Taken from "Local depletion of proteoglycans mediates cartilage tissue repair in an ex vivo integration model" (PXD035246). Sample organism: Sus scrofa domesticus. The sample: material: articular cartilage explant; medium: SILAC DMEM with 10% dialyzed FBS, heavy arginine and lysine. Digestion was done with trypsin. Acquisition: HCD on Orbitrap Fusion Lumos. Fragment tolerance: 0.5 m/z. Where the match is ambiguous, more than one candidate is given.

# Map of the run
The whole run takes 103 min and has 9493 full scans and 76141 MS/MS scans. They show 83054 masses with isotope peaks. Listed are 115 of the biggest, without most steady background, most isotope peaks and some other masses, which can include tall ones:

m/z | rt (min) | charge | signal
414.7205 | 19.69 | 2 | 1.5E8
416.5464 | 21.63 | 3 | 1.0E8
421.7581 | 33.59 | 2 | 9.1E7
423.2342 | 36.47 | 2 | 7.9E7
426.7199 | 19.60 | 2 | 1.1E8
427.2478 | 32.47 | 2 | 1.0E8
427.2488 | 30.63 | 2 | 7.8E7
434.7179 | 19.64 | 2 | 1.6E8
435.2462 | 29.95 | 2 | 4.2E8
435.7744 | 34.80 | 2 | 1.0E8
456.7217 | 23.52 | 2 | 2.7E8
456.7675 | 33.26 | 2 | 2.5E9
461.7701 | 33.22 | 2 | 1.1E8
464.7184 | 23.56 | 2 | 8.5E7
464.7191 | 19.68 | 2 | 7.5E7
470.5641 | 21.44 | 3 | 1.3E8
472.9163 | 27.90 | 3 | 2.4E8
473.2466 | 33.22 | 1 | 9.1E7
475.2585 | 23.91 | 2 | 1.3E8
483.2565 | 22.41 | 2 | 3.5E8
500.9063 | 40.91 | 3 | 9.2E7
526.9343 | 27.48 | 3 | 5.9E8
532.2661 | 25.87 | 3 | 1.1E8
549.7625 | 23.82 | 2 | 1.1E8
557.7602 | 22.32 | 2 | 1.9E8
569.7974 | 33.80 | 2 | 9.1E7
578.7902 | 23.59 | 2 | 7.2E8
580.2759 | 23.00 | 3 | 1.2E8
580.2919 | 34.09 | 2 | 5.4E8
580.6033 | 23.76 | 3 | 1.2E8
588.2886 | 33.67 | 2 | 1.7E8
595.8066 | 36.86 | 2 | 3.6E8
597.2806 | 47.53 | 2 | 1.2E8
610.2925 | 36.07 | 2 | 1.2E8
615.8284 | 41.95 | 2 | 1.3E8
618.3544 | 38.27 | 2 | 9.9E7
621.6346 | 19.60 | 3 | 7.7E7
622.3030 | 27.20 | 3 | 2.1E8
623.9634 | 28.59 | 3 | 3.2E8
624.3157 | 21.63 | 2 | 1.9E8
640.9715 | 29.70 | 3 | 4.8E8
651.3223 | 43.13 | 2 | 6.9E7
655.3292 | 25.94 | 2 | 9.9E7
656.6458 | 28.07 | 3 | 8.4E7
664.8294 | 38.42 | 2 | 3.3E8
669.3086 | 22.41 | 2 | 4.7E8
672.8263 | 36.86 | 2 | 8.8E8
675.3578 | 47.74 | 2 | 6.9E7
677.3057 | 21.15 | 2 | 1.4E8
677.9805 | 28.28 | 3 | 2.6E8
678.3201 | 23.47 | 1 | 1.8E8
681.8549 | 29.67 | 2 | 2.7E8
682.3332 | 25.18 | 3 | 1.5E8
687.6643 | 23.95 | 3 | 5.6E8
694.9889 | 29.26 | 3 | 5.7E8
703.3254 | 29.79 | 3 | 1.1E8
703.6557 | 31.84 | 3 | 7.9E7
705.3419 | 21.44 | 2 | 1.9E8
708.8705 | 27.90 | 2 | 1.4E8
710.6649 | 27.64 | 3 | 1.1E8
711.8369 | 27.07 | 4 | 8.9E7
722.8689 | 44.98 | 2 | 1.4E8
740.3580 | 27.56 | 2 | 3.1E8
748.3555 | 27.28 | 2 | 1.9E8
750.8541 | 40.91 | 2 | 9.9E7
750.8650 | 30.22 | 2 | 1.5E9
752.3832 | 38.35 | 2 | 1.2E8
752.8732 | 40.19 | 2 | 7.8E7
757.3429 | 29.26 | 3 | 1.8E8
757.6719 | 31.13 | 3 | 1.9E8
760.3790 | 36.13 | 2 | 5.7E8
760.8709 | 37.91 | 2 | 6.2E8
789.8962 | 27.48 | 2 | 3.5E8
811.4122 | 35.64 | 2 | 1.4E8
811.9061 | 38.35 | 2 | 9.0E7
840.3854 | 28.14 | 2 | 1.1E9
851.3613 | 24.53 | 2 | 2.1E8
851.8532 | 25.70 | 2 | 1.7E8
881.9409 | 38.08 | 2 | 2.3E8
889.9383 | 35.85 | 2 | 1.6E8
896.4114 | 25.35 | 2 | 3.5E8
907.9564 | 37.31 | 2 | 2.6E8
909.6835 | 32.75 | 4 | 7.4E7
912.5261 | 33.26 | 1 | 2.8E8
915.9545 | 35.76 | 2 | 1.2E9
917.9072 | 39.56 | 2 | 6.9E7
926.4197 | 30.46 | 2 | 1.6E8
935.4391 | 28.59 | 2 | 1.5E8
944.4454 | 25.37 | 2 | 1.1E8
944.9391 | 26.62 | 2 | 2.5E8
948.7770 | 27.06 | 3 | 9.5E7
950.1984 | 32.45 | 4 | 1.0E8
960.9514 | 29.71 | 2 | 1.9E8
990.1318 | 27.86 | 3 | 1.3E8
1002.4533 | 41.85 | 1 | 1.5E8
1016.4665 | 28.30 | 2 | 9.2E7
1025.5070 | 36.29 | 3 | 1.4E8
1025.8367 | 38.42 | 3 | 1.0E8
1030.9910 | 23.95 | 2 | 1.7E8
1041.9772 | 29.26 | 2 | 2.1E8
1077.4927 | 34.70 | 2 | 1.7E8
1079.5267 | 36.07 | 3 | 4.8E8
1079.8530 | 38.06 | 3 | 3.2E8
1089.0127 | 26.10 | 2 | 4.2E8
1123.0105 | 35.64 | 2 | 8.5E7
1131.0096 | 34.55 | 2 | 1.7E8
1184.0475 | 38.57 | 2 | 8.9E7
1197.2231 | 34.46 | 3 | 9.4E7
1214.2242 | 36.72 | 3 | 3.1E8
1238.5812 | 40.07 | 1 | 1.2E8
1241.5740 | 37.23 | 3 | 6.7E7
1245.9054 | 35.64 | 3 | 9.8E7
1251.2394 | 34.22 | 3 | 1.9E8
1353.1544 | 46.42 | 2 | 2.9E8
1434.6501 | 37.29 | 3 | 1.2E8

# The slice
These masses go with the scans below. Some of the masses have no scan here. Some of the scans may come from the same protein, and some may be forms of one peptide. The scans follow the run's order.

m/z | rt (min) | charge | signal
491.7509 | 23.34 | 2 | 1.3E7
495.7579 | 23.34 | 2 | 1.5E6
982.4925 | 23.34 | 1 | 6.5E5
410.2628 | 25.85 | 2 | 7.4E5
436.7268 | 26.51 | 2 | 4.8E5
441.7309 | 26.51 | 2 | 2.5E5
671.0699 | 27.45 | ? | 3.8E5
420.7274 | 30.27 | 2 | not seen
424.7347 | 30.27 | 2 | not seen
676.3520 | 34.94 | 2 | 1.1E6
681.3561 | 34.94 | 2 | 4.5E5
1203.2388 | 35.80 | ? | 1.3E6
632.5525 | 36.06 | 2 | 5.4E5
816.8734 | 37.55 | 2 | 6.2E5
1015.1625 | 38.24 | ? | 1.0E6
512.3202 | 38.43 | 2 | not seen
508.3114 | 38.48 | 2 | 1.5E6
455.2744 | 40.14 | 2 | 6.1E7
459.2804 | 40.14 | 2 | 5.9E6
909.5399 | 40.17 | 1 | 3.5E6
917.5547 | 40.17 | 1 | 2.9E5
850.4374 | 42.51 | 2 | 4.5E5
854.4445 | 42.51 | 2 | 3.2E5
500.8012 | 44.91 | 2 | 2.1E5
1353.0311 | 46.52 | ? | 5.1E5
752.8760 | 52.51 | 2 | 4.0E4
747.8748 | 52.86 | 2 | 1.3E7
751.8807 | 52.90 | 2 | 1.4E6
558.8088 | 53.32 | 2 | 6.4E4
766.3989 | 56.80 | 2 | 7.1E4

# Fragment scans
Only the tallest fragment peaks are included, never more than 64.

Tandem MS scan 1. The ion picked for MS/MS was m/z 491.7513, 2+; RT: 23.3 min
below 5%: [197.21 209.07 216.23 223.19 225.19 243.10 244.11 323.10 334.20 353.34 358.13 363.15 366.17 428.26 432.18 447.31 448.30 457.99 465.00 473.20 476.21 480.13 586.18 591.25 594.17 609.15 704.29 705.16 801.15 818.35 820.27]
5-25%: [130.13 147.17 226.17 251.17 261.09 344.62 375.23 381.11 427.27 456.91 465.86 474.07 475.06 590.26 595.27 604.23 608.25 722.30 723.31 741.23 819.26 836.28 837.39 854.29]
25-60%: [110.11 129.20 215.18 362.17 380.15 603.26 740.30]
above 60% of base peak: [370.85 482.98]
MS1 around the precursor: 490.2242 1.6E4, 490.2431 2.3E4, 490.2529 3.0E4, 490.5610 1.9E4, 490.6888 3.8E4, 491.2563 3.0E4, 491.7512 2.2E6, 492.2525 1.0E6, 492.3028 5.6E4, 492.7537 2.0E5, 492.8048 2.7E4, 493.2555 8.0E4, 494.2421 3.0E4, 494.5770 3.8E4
Annotation: 147.17 y(1) +K | 261.09 y(2) +N | 375.23 y(3) +N | 603.26 y(5) +LD | 740.30 y(6) +H | 370.85 y(6) 2+ | 427.27 y(7) 2+ +L | 380.15 b(3) +ELH | 608.25 b(5) +LD | 836.28 b(7) +NN | 129.20 y(1)-H2O | 358.13 y(3)-NH3 | 473.20 y(4)-NH3 | 225.19 b(2)-H2O | 362.17 b(3)-H2O | 590.26 b(5)-H2O | 704.29 b(6)-H2O | 818.35 b(7)-H2O | 819.26 b(7)-NH3 | 215.18 a(2) | 482.98 precursor-H2O 2+ | 110.11 H immonium | 381.11 b(3) iso1 | 591.25 b(5)-H2O iso1 | 604.23 y(5) iso1 | 609.15 b(5) iso1 | 741.23 y(6) iso1 | 820.27 b(7)-NH3 iso1
Likeliest peptide: ELHLDNNK [0.99]

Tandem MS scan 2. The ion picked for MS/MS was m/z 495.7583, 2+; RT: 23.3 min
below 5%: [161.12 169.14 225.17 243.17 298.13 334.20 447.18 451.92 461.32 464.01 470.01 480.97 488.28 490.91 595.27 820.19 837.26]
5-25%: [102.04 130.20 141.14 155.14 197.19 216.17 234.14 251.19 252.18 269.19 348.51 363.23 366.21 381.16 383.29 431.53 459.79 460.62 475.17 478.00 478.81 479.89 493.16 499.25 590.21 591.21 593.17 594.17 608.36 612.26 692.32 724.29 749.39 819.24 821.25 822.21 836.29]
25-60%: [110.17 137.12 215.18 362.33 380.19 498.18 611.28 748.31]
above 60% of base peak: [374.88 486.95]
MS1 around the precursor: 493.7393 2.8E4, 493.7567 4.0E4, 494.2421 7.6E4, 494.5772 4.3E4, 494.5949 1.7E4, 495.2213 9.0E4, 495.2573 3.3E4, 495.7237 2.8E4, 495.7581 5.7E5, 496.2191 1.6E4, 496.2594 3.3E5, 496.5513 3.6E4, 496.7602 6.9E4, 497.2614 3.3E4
Relative to scan 1, the neutral mass is about 8.01 Da heavier. Recurring here: that scan's b(3), b(5) and b(7). Shifted by that mass: scan 1's y(1) to 155.14, y(2) to 269.19, y(3) to 383.29, y(5) to 611.28, y(6) to 748.31.
Annotation: 155.14 y(1) +K[+8.0142] | 269.19 y(2) +N | 383.29 y(3) +N | 498.18 y(4) +D | 611.28 y(5) +L | 748.31 y(6) +H | 374.88 y(6) 2+ | 431.53 y(7) 2+ +L | 243.17 b(2) +EL | 380.19 b(3) +H | 493.16 b(4) +L | 608.36 b(5) +D | 836.29 b(7) +NN | 137.12 y(1)-H2O | 251.19 y(2)-H2O | 366.21 y(3)-NH3 | 225.17 b(2)-H2O | 475.17 b(4)-H2O | 590.21 b(5)-H2O | 819.24 b(7)-NH3 | 102.04 a(1) | 215.18 a(2) | 486.95 precursor-H2O 2+ | 110.17 H immonium | 381.16 b(3) iso1 | 499.25 y(4) iso1 | 591.21 b(5)-H2O iso1 | 612.26 y(5) iso1 | 749.39 y(6) iso1 | 820.19 b(7)-NH3 iso1
Likeliest peptide: ELHLDNNK[+8.0142] [0.99]

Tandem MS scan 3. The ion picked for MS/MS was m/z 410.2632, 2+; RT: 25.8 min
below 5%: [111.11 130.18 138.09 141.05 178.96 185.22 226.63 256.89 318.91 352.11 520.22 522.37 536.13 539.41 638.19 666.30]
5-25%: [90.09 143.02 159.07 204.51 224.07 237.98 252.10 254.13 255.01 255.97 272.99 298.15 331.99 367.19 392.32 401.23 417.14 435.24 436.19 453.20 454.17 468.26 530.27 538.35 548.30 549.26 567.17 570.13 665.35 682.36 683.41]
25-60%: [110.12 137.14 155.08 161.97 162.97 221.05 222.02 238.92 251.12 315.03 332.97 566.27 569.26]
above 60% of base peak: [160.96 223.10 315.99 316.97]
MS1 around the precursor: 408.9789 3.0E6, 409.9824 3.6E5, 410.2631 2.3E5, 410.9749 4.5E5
Annotation: 155.08 y(1) +K[+8.0142] | 254.13 y(2) +V | 367.19 y(3) +L | 468.26 y(4) +T | 569.26 y(5) +T | 682.36 y(6) +L | 251.12 b(2) +HL | 352.11 b(3) +T | 453.20 b(4) +T | 566.27 b(5) +L | 665.35 b(6) +V | 137.14 y(1)-H2O | 435.24 b(4)-H2O | 548.30 b(5)-H2O | 223.10 a(2) | 401.23 precursor-H2O 2+ | 454.17 b(4) iso1 | 549.26 b(5)-H2O iso1 | 567.17 b(5) iso1 | 570.13 y(5) iso1 | 666.30 b(6) iso1 | 683.41 y(6) iso1
Likeliest peptide: HLTTLVK[+8.0142] [0.99]

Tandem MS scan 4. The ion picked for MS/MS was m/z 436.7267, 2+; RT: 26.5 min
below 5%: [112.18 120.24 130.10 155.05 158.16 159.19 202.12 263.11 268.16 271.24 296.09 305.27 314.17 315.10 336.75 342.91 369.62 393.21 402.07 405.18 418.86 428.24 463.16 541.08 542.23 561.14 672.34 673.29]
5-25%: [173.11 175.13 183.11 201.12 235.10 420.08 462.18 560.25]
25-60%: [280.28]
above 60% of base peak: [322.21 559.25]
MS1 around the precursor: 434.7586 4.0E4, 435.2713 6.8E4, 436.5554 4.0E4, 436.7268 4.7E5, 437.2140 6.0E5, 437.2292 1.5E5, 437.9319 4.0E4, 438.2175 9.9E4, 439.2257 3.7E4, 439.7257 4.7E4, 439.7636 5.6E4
Annotation: 175.13 y(1) +R | 462.18 y(4) +GTE | 559.25 y(5) +P | 280.28 y(5) 2+ | 672.34 y(6) +L | 336.75 y(6) 2+ | 201.12 b(2) +EA | 158.16 y(1)-NH3 | 542.23 y(5)-NH3 | 183.11 b(2)-H2O | 173.11 a(2) | 463.16 y(4) iso1 | 560.25 y(5) iso1 | 673.29 y(6) iso1
Likeliest peptide: EALPGTER [0.99]

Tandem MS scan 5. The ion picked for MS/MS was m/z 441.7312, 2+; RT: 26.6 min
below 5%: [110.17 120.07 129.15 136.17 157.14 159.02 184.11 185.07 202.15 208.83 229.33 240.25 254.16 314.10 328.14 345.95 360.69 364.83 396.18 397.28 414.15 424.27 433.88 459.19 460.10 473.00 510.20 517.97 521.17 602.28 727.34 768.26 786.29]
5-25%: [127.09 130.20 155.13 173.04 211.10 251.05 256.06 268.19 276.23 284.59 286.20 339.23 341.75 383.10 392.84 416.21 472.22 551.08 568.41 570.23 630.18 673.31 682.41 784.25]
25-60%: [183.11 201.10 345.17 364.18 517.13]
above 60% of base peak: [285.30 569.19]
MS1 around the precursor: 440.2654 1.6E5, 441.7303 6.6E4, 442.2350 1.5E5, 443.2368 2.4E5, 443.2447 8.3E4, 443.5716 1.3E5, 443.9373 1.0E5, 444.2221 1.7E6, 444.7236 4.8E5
Against scan 4, this peptide measures about 10.01 Da heavier. The peaks in common include that scan's b(2). Moved by the same mass, divided by the ion's charge: scan 4's y(1) to 185.07, y(4) to 472.22, y(5) to 569.19, y(5) 2+ to 285.30, y(6) to 682.41.
Annotation: 185.07 y(1) +R[+10.0083] | 472.22 y(4) +GTE | 569.19 y(5) +P | 285.30 y(5) 2+ | 682.41 y(6) +L | 201.10 b(2) +EA | 183.11 b(2)-H2O | 173.04 a(2) | 570.23 y(5) iso1
Likeliest peptide: EALPGTER[+10.0083] [0.99]

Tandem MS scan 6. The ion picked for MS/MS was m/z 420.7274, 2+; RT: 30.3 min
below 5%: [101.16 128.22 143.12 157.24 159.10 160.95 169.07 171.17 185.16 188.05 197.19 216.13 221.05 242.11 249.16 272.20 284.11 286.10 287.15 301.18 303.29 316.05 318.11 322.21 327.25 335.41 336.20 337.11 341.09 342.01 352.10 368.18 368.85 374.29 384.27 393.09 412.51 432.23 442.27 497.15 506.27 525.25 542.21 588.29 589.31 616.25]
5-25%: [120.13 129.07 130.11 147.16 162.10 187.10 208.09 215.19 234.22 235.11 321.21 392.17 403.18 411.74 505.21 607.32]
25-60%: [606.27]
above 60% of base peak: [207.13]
Annotation: 147.16 y(1) +K | 234.22 y(2) +S | 321.21 y(3) +S | 392.17 y(4) +A | 505.21 y(5) +L | 606.27 y(6) +T | 235.11 b(2) +SF | 336.20 b(3) +T | 607.32 b(6) +LAS | 129.07 y(1)-H2O | 130.11 y(1)-NH3 | 374.29 y(4)-H2O | 588.29 y(6)-H2O | 318.11 b(3)-H2O | 207.13 a(2) | 120.13 F immonium | 393.09 y(4) iso1 | 506.27 y(5) iso1
Likeliest peptide: SFTLASSK [0.99]

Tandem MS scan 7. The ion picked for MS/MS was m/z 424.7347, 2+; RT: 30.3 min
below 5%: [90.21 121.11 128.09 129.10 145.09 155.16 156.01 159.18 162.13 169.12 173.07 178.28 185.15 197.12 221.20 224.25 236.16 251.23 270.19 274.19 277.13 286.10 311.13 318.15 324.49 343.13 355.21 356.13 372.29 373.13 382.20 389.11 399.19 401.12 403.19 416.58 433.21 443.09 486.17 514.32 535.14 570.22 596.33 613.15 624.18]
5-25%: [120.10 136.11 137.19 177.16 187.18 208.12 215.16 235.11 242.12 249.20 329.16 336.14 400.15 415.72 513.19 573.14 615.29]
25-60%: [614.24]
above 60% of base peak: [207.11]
Compared with scan 6, the neutral mass is about 8.01 Da heavier. Recurring here: scan 6's b(2) and b(3). Shifted by that mass: scan 6's y(1) to 155.16, y(2) to 242.12, y(3) to 329.16, y(4) to 400.15, y(5) to 513.19.
Annotation: 155.16 y(1) +K[+8.0142] | 242.12 y(2) +S | 329.16 y(3) +S | 400.15 y(4) +A | 513.19 y(5) +L | 614.24 y(6) +T | 235.11 b(2) +SF | 336.14 b(3) +T | 596.33 y(6)-H2O | 318.15 b(3)-H2O | 207.11 a(2) | 120.10 F immonium | 401.12 y(4) iso1 | 514.32 y(5) iso1 | 615.29 y(6) iso1
Likeliest peptide: SFTLASSK[+8.0142] [0.99]

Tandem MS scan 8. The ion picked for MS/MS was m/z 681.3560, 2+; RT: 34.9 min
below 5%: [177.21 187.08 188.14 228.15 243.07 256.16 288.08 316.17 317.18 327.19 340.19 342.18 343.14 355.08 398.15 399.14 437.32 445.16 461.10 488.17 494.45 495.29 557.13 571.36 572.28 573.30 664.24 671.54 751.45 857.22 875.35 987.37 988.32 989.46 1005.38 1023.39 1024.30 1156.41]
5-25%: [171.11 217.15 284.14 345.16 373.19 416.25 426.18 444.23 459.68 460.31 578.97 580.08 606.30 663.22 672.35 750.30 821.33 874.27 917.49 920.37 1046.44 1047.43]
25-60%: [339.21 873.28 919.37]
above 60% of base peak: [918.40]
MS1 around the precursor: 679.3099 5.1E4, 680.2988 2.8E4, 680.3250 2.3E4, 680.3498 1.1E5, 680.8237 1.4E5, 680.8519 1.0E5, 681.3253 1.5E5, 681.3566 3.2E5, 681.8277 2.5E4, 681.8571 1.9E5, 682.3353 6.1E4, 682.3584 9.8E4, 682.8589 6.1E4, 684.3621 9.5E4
Annotation: 339.21 y(3) +PGR[+10.0083] | 606.30 y(6) +PGI | 663.22 y(7) +G | 750.30 y(8) +S | 821.33 y(9) +A | 918.40 y(10) +P | 459.68 y(10) 2+ | 1046.44 y(12) +GA | 217.15 b(2) +TD | 316.17 b(3) +V | 373.19 b(4) +G | 444.23 b(5) +A | 1023.39 b(12) | 355.08 b(4)-H2O | 426.18 b(5)-H2O | 1005.38 b(12)-H2O | 288.08 a(3) | 345.16 a(4) | 416.25 a(5) | 672.35 precursor-H2O 2+ | 445.16 b(5) iso1 | 664.24 y(7) iso1 | 751.45 y(8) iso1 | 919.37 y(10) iso1 | 1024.30 b(12) iso1 | 1047.43 y(12) iso1
Likeliest peptide: TDVGAPASGPGIPGR[+10.0083] [0.99]

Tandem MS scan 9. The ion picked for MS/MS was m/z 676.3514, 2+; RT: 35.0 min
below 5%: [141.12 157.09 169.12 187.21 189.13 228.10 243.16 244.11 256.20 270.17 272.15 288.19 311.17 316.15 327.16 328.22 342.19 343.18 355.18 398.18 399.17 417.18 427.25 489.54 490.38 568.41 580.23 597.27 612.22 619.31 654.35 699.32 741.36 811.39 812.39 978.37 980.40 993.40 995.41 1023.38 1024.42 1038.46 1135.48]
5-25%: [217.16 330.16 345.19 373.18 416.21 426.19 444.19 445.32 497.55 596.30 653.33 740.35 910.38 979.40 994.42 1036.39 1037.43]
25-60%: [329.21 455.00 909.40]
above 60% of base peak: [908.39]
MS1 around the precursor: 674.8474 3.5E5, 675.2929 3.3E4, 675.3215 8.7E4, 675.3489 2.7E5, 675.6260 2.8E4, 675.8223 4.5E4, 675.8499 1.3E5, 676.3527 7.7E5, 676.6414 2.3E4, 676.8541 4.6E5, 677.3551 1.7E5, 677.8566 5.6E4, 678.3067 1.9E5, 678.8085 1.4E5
Compared with scan 8, this peptide measures about 10.01 Da lighter. The peaks in common include that scan's b(2), b(3), b(4), b(5) and b(12). Moved by the same mass: that scan's y(3) to 329.21, y(6) to 596.30, y(7) to 653.33, y(8) to 740.35, y(9) to 811.39.
Annotation: 329.21 y(3) +PGR | 596.30 y(6) +PGI | 653.33 y(7) +G | 327.16 y(7) 2+ | 740.35 y(8) +S | 811.39 y(9) +A | 908.39 y(10) +P | 455.00 y(10) 2+ | 979.40 y(11) +A | 490.38 y(11) 2+ | 1036.39 y(12) +G | 568.41 y(13) 2+ +V | 217.16 b(2) +TD | 316.15 b(3) +V | 373.18 b(4) +G | 444.19 b(5) +A | 612.22 b(7) +PA | 699.32 b(8) +S | 1023.38 b(12) | 157.09 y(1)-H2O | 311.17 y(3)-H2O | 355.18 b(4)-H2O | 426.19 b(5)-H2O | 288.19 a(3) | 345.19 a(4) | 416.21 a(5) | 427.25 b(5)-H2O iso1 | 445.32 b(5) iso1 | 597.27 y(6) iso1 | 654.35 y(7) iso1 | 741.36 y(8) iso1 | 812.39 y(9) iso1 | 909.40 y(10) iso1 | 980.40 y(11) iso1 | 1024.42 b(12) iso1 | 1037.43 y(12) iso1
Likeliest peptide: TDVGAPASGPGIPGR [0.99]

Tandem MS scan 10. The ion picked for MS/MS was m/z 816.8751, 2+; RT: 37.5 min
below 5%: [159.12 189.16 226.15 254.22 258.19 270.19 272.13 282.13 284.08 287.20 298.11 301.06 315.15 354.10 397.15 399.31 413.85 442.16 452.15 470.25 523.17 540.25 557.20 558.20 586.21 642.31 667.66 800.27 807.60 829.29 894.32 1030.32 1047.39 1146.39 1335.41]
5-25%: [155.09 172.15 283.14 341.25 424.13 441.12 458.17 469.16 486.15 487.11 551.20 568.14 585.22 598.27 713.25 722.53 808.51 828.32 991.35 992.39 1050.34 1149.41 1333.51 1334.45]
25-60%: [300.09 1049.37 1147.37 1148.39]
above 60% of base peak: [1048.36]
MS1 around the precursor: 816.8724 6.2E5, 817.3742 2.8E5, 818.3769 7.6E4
Annotation: 155.09 y(1) +K[+8.0142] | 254.22 y(2) +V | 341.25 y(3) +S | 470.25 y(4) +E | 598.27 y(5) +Q | 713.25 y(6) +D | 828.32 y(7) +D | 991.35 y(8) +Y | 1048.36 y(9) +G | 1147.37 y(10) +V | 1333.51 y(11) +W | 172.15 b(2) +GN | 300.09 b(3) +Q | 486.15 b(4) +W | 585.22 b(5) +V | 642.31 b(6) +G | 452.15 y(4)-H2O | 1030.32 y(9)-H2O | 282.13 b(3)-H2O | 283.14 b(3)-NH3 | 469.16 b(4)-NH3 | 568.14 b(5)-NH3 | 1146.39 b(10)-NH3 | 272.13 a(3) | 458.17 a(4) | 557.20 a(5) | 159.12 W immonium | 487.11 b(4) iso1 | 586.21 b(5) iso1 | 829.29 y(7) iso1 | 992.39 y(8) iso1 | 1049.37 y(9) iso1 | 1148.39 y(10) iso1 | 1334.45 y(11) iso1
Likeliest peptide: GNQWVGYDDQESVK[+8.0142] [0.99]

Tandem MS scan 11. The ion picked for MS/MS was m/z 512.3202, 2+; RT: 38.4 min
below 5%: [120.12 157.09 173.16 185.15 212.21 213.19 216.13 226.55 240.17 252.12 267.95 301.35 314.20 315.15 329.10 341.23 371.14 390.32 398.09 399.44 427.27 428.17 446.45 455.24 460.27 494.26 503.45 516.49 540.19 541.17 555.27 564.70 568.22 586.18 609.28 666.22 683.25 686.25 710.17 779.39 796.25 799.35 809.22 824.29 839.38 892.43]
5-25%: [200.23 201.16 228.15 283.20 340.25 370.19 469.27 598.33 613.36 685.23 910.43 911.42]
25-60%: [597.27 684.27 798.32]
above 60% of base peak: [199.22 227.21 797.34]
Annotation: 212.21 y(2) +GK[+8.0142] | 283.20 y(3) +A | 370.19 y(4) +S | 469.27 y(5) +V | 540.19 y(6) +A | 597.27 y(7) +G | 684.27 y(8) +S | 797.34 y(9) +L | 910.43 y(10) +L | 227.21 b(2) +LL | 340.25 b(3) +L | 427.27 b(4) +S | 779.39 y(9)-H2O | 199.22 a(2) | 371.14 y(4) iso1 | 598.33 y(7) iso1 | 685.23 y(8) iso1 | 798.32 y(9) iso1 | 911.42 y(10) iso1
Likeliest peptide: LLLSGAVSAGK[+8.0142] [0.99]

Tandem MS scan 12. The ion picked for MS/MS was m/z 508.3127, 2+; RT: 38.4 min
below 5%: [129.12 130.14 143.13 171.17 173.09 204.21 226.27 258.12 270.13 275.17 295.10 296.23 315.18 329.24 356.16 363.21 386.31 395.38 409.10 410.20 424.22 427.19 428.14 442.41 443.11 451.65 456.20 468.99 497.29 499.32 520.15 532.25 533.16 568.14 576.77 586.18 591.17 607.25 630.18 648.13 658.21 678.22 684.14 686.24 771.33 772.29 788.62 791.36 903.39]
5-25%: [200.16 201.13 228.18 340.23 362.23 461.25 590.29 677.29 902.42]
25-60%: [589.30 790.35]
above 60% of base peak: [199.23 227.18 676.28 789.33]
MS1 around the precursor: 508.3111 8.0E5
Compared with scan 11, this peptide measures about 8.01 Da lighter. Recurring here: that scan's b(2), b(3) and b(4). Moved by the same mass: that scan's y(2) to 204.21, y(3) to 275.17, y(4) to 362.23, y(5) to 461.25, y(6) to 532.25.
Annotation: 204.21 y(2) +GK | 275.17 y(3) +A | 362.23 y(4) +S | 461.25 y(5) +V | 532.25 y(6) +A | 589.30 y(7) +G | 676.28 y(8) +S | 789.33 y(9) +L | 395.38 y(9) 2+ | 902.42 y(10) +L | 227.18 b(2) +LL | 340.23 b(3) +L | 427.19 b(4) +S | 258.12 y(3)-NH3 | 771.33 y(9)-H2O | 199.23 a(2) | 499.32 precursor-H2O 2+ | 363.21 y(4) iso1 | 533.16 y(6) iso1 | 590.29 y(7) iso1 | 677.29 y(8) iso1 | 772.29 y(9)-H2O iso1 | 790.35 y(9) iso1 | 903.39 y(10) iso1
Likeliest peptide: LLLSGAVSAGK [0.99]

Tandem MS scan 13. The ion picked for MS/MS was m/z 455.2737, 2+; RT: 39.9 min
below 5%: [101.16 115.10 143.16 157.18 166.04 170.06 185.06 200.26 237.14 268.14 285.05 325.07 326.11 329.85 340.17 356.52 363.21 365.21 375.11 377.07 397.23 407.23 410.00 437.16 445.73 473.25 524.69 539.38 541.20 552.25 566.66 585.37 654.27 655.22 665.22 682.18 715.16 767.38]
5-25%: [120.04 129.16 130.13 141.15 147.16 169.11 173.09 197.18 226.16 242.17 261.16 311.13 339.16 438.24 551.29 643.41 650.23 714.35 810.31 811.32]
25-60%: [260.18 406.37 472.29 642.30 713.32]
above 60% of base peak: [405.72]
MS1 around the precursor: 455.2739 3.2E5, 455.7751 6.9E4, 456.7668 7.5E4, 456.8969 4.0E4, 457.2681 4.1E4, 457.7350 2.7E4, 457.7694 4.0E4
Annotation: 147.16 y(1) +K | 260.18 y(2) +L | 375.11 y(3) +D | 472.29 y(4) +P | 585.37 y(5) +L | 642.30 y(6) +G | 713.32 y(7) +A | 810.31 y(8) +P | 405.72 y(8) 2+ | 197.18 b(2) +VP | 268.14 b(3) +A | 325.07 b(4) +G | 438.24 b(5) +L | 650.23 b(7) +PD | 129.16 y(1)-H2O | 242.17 y(2)-H2O | 169.11 a(2) | 473.25 y(4) iso1 | 643.41 y(6) iso1 | 714.35 y(7) iso1 | 811.32 y(8) iso1
Likeliest peptide: VPAGLPDLK [0.99]

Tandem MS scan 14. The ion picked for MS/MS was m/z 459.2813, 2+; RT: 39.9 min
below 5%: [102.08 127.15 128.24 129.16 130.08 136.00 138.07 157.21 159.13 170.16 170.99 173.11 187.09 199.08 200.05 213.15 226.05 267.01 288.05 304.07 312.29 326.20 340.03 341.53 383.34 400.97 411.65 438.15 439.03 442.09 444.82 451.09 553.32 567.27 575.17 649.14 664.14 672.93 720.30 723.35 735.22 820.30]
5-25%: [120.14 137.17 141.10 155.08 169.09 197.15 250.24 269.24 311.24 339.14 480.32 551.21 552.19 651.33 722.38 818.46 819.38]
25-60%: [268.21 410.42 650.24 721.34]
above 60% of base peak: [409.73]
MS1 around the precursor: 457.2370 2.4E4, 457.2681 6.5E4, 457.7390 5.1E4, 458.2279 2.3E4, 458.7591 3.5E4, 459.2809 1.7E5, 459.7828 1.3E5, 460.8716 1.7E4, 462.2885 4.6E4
Against scan 13, this peptide measures about 8.02 Da heavier. Shared peaks include scan 13's b(2) and b(5). Moved by the same mass: that scan's y(1) to 155.08, y(3) to 383.34, y(4) to 480.32, y(7) to 721.34, y(8) to 818.46.
Annotation: 155.08 y(1) +K[+8.0142] | 383.34 y(3) +DL | 480.32 y(4) +P | 721.34 y(7) +AGL | 818.46 y(8) +P | 409.73 y(8) 2+ | 197.15 b(2) +VP | 438.15 b(5) +AGL | 137.17 y(1)-H2O | 169.09 a(2) | 268.21 y(2) or b(3) | 650.24 y(6) or b(7) | 722.38 y(7) iso1 | 819.38 y(8) iso1
Likeliest peptide: VPAGLPDLK[+8.0142] [0.99]

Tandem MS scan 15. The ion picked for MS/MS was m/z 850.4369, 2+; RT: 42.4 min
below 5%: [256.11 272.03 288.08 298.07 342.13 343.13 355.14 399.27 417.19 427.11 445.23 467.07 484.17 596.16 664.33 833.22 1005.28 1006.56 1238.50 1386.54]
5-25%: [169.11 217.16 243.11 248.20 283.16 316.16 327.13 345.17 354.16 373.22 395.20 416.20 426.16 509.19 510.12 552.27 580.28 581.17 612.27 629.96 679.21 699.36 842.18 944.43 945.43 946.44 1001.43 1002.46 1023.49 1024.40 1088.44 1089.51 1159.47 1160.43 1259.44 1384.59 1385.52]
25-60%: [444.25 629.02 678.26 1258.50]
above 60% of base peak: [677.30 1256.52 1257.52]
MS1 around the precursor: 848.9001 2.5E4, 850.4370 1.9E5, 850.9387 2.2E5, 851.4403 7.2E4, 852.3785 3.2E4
Annotation: 248.20 y(2) +TK | 395.20 y(3) +F | 580.28 y(5) +GQ | 677.30 y(6) +P | 944.43 y(9) +PGI | 1001.43 y(10) +G | 1088.44 y(11) +S | 1256.52 y(13) +PA | 629.02 y(13) 2+ | 664.33 y(14) 2+ +A | 1384.59 y(15) +G | 217.16 b(2) +TD | 316.16 b(3) +V | 373.22 b(4) +G | 444.25 b(5) +A | 612.27 b(7) +PA | 699.36 b(8) +S | 1023.49 b(12) | 1238.50 y(13)-H2O | 298.07 b(3)-H2O | 426.16 b(5)-H2O | 288.08 a(3) | 345.17 a(4) | 416.20 a(5) | 842.18 precursor-NH3 2+ | 427.11 b(5)-H2O iso1 | 445.23 b(5) iso1 | 581.17 y(5) iso1 | 678.26 y(6) iso1 | 945.43 y(9) iso1 | 1002.46 y(10) iso1 | 1089.51 y(11) iso1 | 1257.52 y(13) iso1 | 1385.52 y(15) iso1
Likeliest peptide: TDVGAPASGPGIPGQFTK [0.99]

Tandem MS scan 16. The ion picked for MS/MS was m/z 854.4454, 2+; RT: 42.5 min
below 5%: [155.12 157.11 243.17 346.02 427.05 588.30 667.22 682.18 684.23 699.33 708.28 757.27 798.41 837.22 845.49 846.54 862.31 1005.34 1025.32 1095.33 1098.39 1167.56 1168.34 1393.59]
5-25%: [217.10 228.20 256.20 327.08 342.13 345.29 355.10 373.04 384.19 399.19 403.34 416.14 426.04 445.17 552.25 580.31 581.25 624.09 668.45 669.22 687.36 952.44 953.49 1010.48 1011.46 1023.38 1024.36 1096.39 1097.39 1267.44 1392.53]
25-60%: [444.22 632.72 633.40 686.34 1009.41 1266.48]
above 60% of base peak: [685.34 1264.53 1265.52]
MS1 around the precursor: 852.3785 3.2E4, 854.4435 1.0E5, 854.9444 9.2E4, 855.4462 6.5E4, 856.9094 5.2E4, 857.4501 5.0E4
Compared with scan 15, this peptide measures about 8.02 Da heavier. Shared peaks include scan 15's b(2), b(4), b(5), b(8) and b(12). Shifted by that mass: scan 15's y(2) to 256.20, y(3) to 403.34, y(5) to 588.30, y(6) to 685.34, y(9) to 952.44.
Annotation: 155.12 y(1) +K[+8.0142] | 256.20 y(2) +T | 403.34 y(3) +F | 588.30 y(5) +GQ | 685.34 y(6) +P | 798.41 y(7) +I | 952.44 y(9) +PG | 1009.41 y(10) +G | 1096.39 y(11) +S | 1167.56 y(12) +A | 1264.53 y(13) +P | 632.72 y(13) 2+ | 1392.53 y(15) +GA | 217.10 b(2) +TD | 373.04 b(4) +VG | 444.22 b(5) +A | 699.33 b(8) +PAS | 1023.38 b(12) | 667.22 y(6)-H2O | 837.22 y(8)-H2O | 355.10 b(4)-H2O | 426.04 b(5)-H2O | 1005.34 b(12)-H2O | 345.29 a(4) | 416.14 a(5) | 845.49 precursor-H2O 2+ | 427.05 b(5)-H2O iso1 | 445.17 b(5) iso1 | 686.34 y(6) iso1 | 953.49 y(9) iso1 | 1010.48 y(10) iso1 | 1393.59 y(15) iso1
Likeliest peptide: TDVGAPASGPGIPGQFTK[+8.0142] [0.99]

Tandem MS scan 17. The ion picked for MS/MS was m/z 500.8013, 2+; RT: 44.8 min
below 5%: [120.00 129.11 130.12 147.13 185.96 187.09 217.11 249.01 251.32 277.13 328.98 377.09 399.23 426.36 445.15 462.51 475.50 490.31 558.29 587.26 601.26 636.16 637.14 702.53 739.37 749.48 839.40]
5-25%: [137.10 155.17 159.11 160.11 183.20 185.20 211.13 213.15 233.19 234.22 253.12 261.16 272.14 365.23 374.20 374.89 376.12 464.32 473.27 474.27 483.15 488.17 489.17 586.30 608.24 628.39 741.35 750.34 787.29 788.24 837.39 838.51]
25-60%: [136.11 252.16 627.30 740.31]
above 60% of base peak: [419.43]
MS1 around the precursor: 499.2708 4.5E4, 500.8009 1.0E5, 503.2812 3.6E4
Annotation: 155.17 y(1) +K[+8.0142] | 252.16 y(2) +P | 365.23 y(3) +I | 464.32 y(4) +V | 627.30 y(5) +Y | 740.31 y(6) +L | 837.39 y(7) +P | 419.43 y(7) 2+ | 261.16 b(2) +YP | 374.20 b(3) +L | 636.16 b(5) +YV | 749.48 b(6) +I | 233.19 a(2) | 628.39 y(5) iso1 | 741.35 y(6) iso1 | 838.51 y(7) iso1
Likeliest peptide: YPLYVIPK[+8.0142] [0.99]

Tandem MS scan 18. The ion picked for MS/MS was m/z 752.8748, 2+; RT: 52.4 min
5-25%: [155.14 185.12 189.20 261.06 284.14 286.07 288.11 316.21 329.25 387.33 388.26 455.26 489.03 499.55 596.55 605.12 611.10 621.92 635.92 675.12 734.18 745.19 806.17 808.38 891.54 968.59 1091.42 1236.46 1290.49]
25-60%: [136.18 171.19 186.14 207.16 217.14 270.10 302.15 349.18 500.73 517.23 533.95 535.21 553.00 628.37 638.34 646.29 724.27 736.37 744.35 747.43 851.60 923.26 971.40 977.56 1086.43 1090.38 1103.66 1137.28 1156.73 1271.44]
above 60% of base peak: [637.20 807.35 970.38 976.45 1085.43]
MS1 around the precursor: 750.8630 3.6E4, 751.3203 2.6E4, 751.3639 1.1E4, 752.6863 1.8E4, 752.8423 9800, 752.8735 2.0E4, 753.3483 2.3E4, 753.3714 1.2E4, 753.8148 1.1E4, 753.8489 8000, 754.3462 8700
Annotation: 288.11 y(2) +LR | 387.33 y(3) +V | 637.20 y(5) +SY | 736.37 y(6) +V | 807.35 y(7) +A | 970.38 y(8) +Y | 1085.43 y(9) +D | 1156.73 y(10) +A | 635.92 y(11) 2+ +N | 349.18 b(3) +FSN | 535.21 b(5) +AD | 270.10 y(2)-H2O | 217.14 b(2)-H2O | 517.23 b(5)-H2O | 207.16 a(2) | 136.18 Y immonium | 638.34 y(5) iso1 | 808.38 y(7) iso1 | 971.40 y(8) iso1 | 1086.43 y(9) iso1
Likeliest peptide: FSNADYAVSYVLR [0.99]

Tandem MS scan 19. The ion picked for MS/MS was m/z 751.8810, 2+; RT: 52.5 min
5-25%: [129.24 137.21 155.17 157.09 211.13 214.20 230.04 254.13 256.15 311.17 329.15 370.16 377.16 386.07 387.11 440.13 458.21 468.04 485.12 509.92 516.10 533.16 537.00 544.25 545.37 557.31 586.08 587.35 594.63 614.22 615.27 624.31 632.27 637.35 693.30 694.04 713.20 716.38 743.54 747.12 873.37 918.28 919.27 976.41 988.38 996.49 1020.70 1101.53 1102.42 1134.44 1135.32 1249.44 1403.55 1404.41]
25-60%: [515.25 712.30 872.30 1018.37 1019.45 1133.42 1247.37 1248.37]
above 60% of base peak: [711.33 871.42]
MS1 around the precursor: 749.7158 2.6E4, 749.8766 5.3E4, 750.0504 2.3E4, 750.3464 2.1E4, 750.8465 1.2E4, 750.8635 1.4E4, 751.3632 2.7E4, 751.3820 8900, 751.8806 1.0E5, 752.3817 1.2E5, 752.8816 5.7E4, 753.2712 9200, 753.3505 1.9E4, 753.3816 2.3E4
Annotation: 155.17 y(1) +K[+8.0142] | 254.13 y(2) +V | 311.17 y(3) +G | 458.21 y(4) +F | 515.25 y(5) +G | 711.33 y(7) +PV | 871.42 y(8) +C[+57.0215] | 1018.37 y(9) +F | 509.92 y(9) 2+ | 1133.42 y(10) +D | 1247.37 y(11) +N | 624.31 y(11) 2+ | 1403.55 y(13) +GV | 157.09 b(2) +VG | 256.15 b(3) +V | 370.16 b(4) +N | 485.12 b(5) +D | 632.27 b(6) +F | 988.38 b(9) +C[+57.0215]PV | 440.13 y(4)-H2O | 468.04 b(5)-NH3 | 614.22 b(6)-H2O or y(6) | 693.30 y(13)-H2O 2+ or y(7)-H2O | 516.10 y(5) iso1 | 712.30 y(7) iso1 | 1019.45 y(9) iso1 | 1134.44 y(10) iso1 | 1248.37 y(11) iso1 | 1404.41 y(13) iso1
Likeliest peptide: VGVNDFC[+57.0215]PVGFGVK[+8.0142] [0.99]

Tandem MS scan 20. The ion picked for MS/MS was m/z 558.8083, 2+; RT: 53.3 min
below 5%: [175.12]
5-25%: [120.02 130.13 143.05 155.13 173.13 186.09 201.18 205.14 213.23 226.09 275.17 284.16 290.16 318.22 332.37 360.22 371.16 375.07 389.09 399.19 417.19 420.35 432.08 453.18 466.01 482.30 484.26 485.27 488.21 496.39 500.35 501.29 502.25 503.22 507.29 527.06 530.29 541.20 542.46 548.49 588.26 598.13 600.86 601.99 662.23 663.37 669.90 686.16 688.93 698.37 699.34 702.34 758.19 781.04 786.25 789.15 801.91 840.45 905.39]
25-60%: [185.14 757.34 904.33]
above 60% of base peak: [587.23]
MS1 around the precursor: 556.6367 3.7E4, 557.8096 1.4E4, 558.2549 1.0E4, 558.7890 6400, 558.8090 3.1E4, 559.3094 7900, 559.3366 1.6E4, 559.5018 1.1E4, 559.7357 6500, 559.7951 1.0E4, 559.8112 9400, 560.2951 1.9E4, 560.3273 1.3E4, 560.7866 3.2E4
Annotation: 587.23 y(5) | 757.34 y(7) +GI | 904.33 y(8) +M[+15.9949] | 213.23 b(2) +LV | 360.22 b(3) +M[+15.9949] | 417.19 b(4) +G | 530.29 b(5) +I | 371.16 y(3)-H2O | 399.19 b(4)-H2O | 332.37 a(3) | 185.14 y(1) or a(2) | 502.25 y(9) 2+ or a(5) | 120.02 F immonium | 588.26 y(5) iso1 | 758.19 y(7) iso1 | 905.39 y(8) iso1
Likeliest peptide: LVM[+15.9949]GIPTFGR[+10.0083] [0.99]

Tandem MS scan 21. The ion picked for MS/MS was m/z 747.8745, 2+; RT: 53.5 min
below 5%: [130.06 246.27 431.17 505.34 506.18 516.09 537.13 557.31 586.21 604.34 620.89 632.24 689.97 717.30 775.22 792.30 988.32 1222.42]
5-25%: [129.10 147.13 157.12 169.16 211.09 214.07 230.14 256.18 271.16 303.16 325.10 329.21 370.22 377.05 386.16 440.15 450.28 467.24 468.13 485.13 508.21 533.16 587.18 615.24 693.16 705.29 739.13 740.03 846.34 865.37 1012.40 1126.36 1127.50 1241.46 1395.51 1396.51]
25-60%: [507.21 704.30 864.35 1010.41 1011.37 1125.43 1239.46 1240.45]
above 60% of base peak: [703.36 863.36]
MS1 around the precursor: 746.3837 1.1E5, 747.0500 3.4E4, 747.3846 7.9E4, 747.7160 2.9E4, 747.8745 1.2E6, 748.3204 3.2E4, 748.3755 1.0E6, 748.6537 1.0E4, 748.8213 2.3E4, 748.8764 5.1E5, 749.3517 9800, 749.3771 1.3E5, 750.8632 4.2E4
Against scan 19, this peptide measures about 8.01 Da lighter. Recurring here: that scan's b(2), b(3), b(4), b(5), b(6) and b(9). Moved by the same mass: that scan's y(1) to 147.13, y(2) to 246.27, y(3) to 303.16, y(4) to 450.28, y(5) to 507.21.
Annotation: 147.13 y(1) +K | 246.27 y(2) +V | 303.16 y(3) +G | 450.28 y(4) +F | 507.21 y(5) +G | 703.36 y(7) +PV | 863.36 y(8) +C[+57.0215] | 1010.41 y(9) +F | 1125.43 y(10) +D | 1239.46 y(11) +N | 1395.51 y(13) +GV | 157.12 b(2) +VG | 256.18 b(3) +V | 370.22 b(4) +N | 485.13 b(5) +D | 632.24 b(6) +F | 792.30 b(7) +C[+57.0215] | 988.32 b(9) +PV | 846.34 y(8)-NH3 | 1222.42 y(11)-NH3 | 467.24 b(5)-H2O | 468.13 b(5)-NH3 | 615.24 b(6)-NH3 | 775.22 b(7)-NH3 | 604.34 a(6) | 739.13 precursor-H2O 2+ | 508.21 y(5) iso1 | 704.30 y(7) iso1 | 864.35 y(8) iso1 | 1011.37 y(9) iso1 | 1126.36 y(10) iso1 | 1240.45 y(11) iso1
Likeliest peptide: VGVNDFC[+57.0215]PVGFGVK [0.99]

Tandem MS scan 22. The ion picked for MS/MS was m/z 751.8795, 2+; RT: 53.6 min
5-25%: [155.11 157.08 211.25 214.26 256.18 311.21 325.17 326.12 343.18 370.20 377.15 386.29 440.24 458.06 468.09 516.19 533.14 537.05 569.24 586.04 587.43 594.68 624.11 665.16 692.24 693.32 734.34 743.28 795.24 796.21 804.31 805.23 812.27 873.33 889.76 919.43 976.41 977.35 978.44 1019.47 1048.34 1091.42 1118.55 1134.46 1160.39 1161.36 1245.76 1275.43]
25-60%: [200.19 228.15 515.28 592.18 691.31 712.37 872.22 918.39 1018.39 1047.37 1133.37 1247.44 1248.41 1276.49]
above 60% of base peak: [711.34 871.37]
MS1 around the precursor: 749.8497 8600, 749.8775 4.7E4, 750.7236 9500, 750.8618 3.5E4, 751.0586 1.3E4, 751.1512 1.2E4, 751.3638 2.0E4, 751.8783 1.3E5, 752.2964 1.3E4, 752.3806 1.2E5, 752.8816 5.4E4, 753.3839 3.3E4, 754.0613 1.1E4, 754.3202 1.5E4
Same precursor as scan 19. The peaks in common include scan 19's y(3), y(4), y(5), y(7), y(8), y(9), y(10) and y(11).
Annotation: 155.11 y(1) +K[+8.0142] | 311.21 y(3) +GV | 458.06 y(4) +F | 515.28 y(5) +G | 711.34 y(7) +PV | 871.37 y(8) +C[+57.0215] | 1018.39 y(9) +F | 1133.37 y(10) +D | 1247.44 y(11) +N | 157.08 b(2) +VG | 256.18 b(3) +V | 370.20 b(4) +N | 440.24 y(4)-H2O | 468.09 b(5)-NH3 | 228.15 a(3) | 516.19 y(5) iso1 | 712.37 y(7) iso1 | 872.22 y(8) iso1 | 1019.47 y(9) iso1 | 1134.46 y(10) iso1 | 1248.41 y(11) iso1
Likeliest peptide: VGVNDFC[+57.0215]PVGFGVK[+8.0142] [0.99]

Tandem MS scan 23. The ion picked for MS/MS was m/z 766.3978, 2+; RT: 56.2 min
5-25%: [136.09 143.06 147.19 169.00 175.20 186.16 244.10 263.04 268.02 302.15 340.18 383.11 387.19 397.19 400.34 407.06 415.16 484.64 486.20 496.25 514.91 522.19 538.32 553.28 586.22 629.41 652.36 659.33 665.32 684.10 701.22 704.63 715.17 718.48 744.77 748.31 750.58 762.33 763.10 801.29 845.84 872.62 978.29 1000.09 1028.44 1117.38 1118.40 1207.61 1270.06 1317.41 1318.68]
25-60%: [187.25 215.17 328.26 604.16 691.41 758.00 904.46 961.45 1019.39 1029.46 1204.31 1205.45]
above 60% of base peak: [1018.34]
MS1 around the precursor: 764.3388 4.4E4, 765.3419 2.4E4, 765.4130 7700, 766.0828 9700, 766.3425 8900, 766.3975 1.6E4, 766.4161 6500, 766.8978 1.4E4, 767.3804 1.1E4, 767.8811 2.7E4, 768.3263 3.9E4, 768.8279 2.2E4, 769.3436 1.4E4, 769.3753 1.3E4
Annotation: 400.34 y(3) +SQR[+10.0083] | 604.16 y(5) +FG | 718.48 y(6) +N | 904.46 y(7) +W | 961.45 y(8) +G | 1018.34 y(9) +G | 1117.38 y(10) +V | 1204.31 y(11) +S | 1317.41 y(12) +L | 659.33 y(12) 2+ | 215.17 b(2) +TL | 328.26 b(3) +L | 415.16 b(4) +S | 383.11 y(3)-NH3 | 586.22 y(5)-H2O | 701.22 y(6)-NH3 | 397.19 b(4)-H2O | 496.25 b(5)-H2O | 553.28 b(6)-H2O | 187.25 a(2) | 387.19 a(4) | 486.20 a(5) | 1019.39 y(9) iso1 | 1205.45 y(11) iso1
Likeliest peptide: TLLSVGGWNFGSQR[+10.0083] [0.99]

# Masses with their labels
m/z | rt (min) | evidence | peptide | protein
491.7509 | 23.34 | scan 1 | ELHLDNNK | Biglycan (A0A480XDR9)
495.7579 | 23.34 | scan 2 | ELHLDNNK[+8.0142] | Biglycan (A0A480XDR9)
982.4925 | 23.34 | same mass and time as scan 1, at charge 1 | ELHLDNNK | Biglycan (A0A480XDR9)
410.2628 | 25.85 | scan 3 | HLTTLVK[+8.0142] | Chitinase-3-like protein 1 (A0A8D1KL36)
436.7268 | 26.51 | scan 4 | EALPGTER | Chitinase-3-like protein 1 (A0A8D1KL36)
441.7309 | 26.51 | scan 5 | EALPGTER[+10.0083] | Chitinase-3-like protein 1 (A0A8D1KL36)
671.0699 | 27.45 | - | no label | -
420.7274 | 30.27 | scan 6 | SFTLASSK | Chitinase-3-like protein 1 (A0A8D1KL36)
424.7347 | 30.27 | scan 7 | SFTLASSK[+8.0142] | Chitinase-3-like protein 1 (A0A8D1KL36)
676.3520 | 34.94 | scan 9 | TDVGAPASGPGIPGR | Chitinase-3-like protein 1 (A0A8D1KL36)
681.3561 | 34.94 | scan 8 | TDVGAPASGPGIPGR[+10.0083] | Chitinase-3-like protein 1 (A0A8D1KL36)
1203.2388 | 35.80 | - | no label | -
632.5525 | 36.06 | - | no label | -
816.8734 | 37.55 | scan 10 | GNQWVGYDDQESVK[+8.0142] | Chitinase-3-like protein 1 (A0A8D1KL36)
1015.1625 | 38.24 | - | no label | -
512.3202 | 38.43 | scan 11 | LLLSGAVSAGK[+8.0142] | Chitinase-3-like protein 1 (A0A8D1KL36)
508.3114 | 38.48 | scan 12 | LLLSGAVSAGK | Chitinase-3-like protein 1 (A0A8D1KL36)
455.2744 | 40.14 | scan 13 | VPAGLPDLK | Biglycan (A0A480XDR9)
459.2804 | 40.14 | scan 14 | VPAGLPDLK[+8.0142] | Biglycan (A0A480XDR9)
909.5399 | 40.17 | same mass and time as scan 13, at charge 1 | VPAGLPDLK | Biglycan (A0A480XDR9)
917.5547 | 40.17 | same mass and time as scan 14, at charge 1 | VPAGLPDLK[+8.0142] | Biglycan (A0A480XDR9)
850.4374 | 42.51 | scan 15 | TDVGAPASGPGIPGQFTK | a variant or close relative of Chitinase-3-like protein 1 (A0A8D1KL36)
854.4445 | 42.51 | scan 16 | TDVGAPASGPGIPGQFTK[+8.0142] | a variant or close relative of Chitinase-3-like protein 1 (A0A8D1KL36)
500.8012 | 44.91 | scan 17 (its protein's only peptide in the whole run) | YPLYVIPK[+8.0142] | PXYLP1 (rests on one peptide)
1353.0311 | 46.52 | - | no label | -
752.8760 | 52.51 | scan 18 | FSNADYAVSYVLR | Chitinase-3-like protein 1 (A0A8D1KL36)
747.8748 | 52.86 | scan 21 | VGVNDFC[+57.0215]PVGFGVK | Biglycan (A0A480XDR9)
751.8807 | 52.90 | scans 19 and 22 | VGVNDFC[+57.0215]PVGFGVK[+8.0142] | Biglycan (A0A480XDR9)
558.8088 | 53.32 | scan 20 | LVM[+15.9949]GIPTFGR[+10.0083] | Chitinase-3-like protein 1 (A0A8D1KL36)
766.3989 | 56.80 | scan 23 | TLLSVGGWNFGSQR[+10.0083] | Chitinase-3-like protein 1 (A0A8D1KL36)

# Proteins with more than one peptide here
- Scans 1, 2, 13, 14, 19, 21 and 22: 3 peptides of Biglycan (A0A480XDR9). These scans cover residues 349-356, 360-368 and 383-396 of its 436 residues.
- Scans 3, 4, 5, 6, 7, 8, 9, 10, 11, 12, 15, 16, 18, 20 and 23: 10 peptides of Chitinase-3-like protein 1 (A0A8D1KL36) or of its close relatives.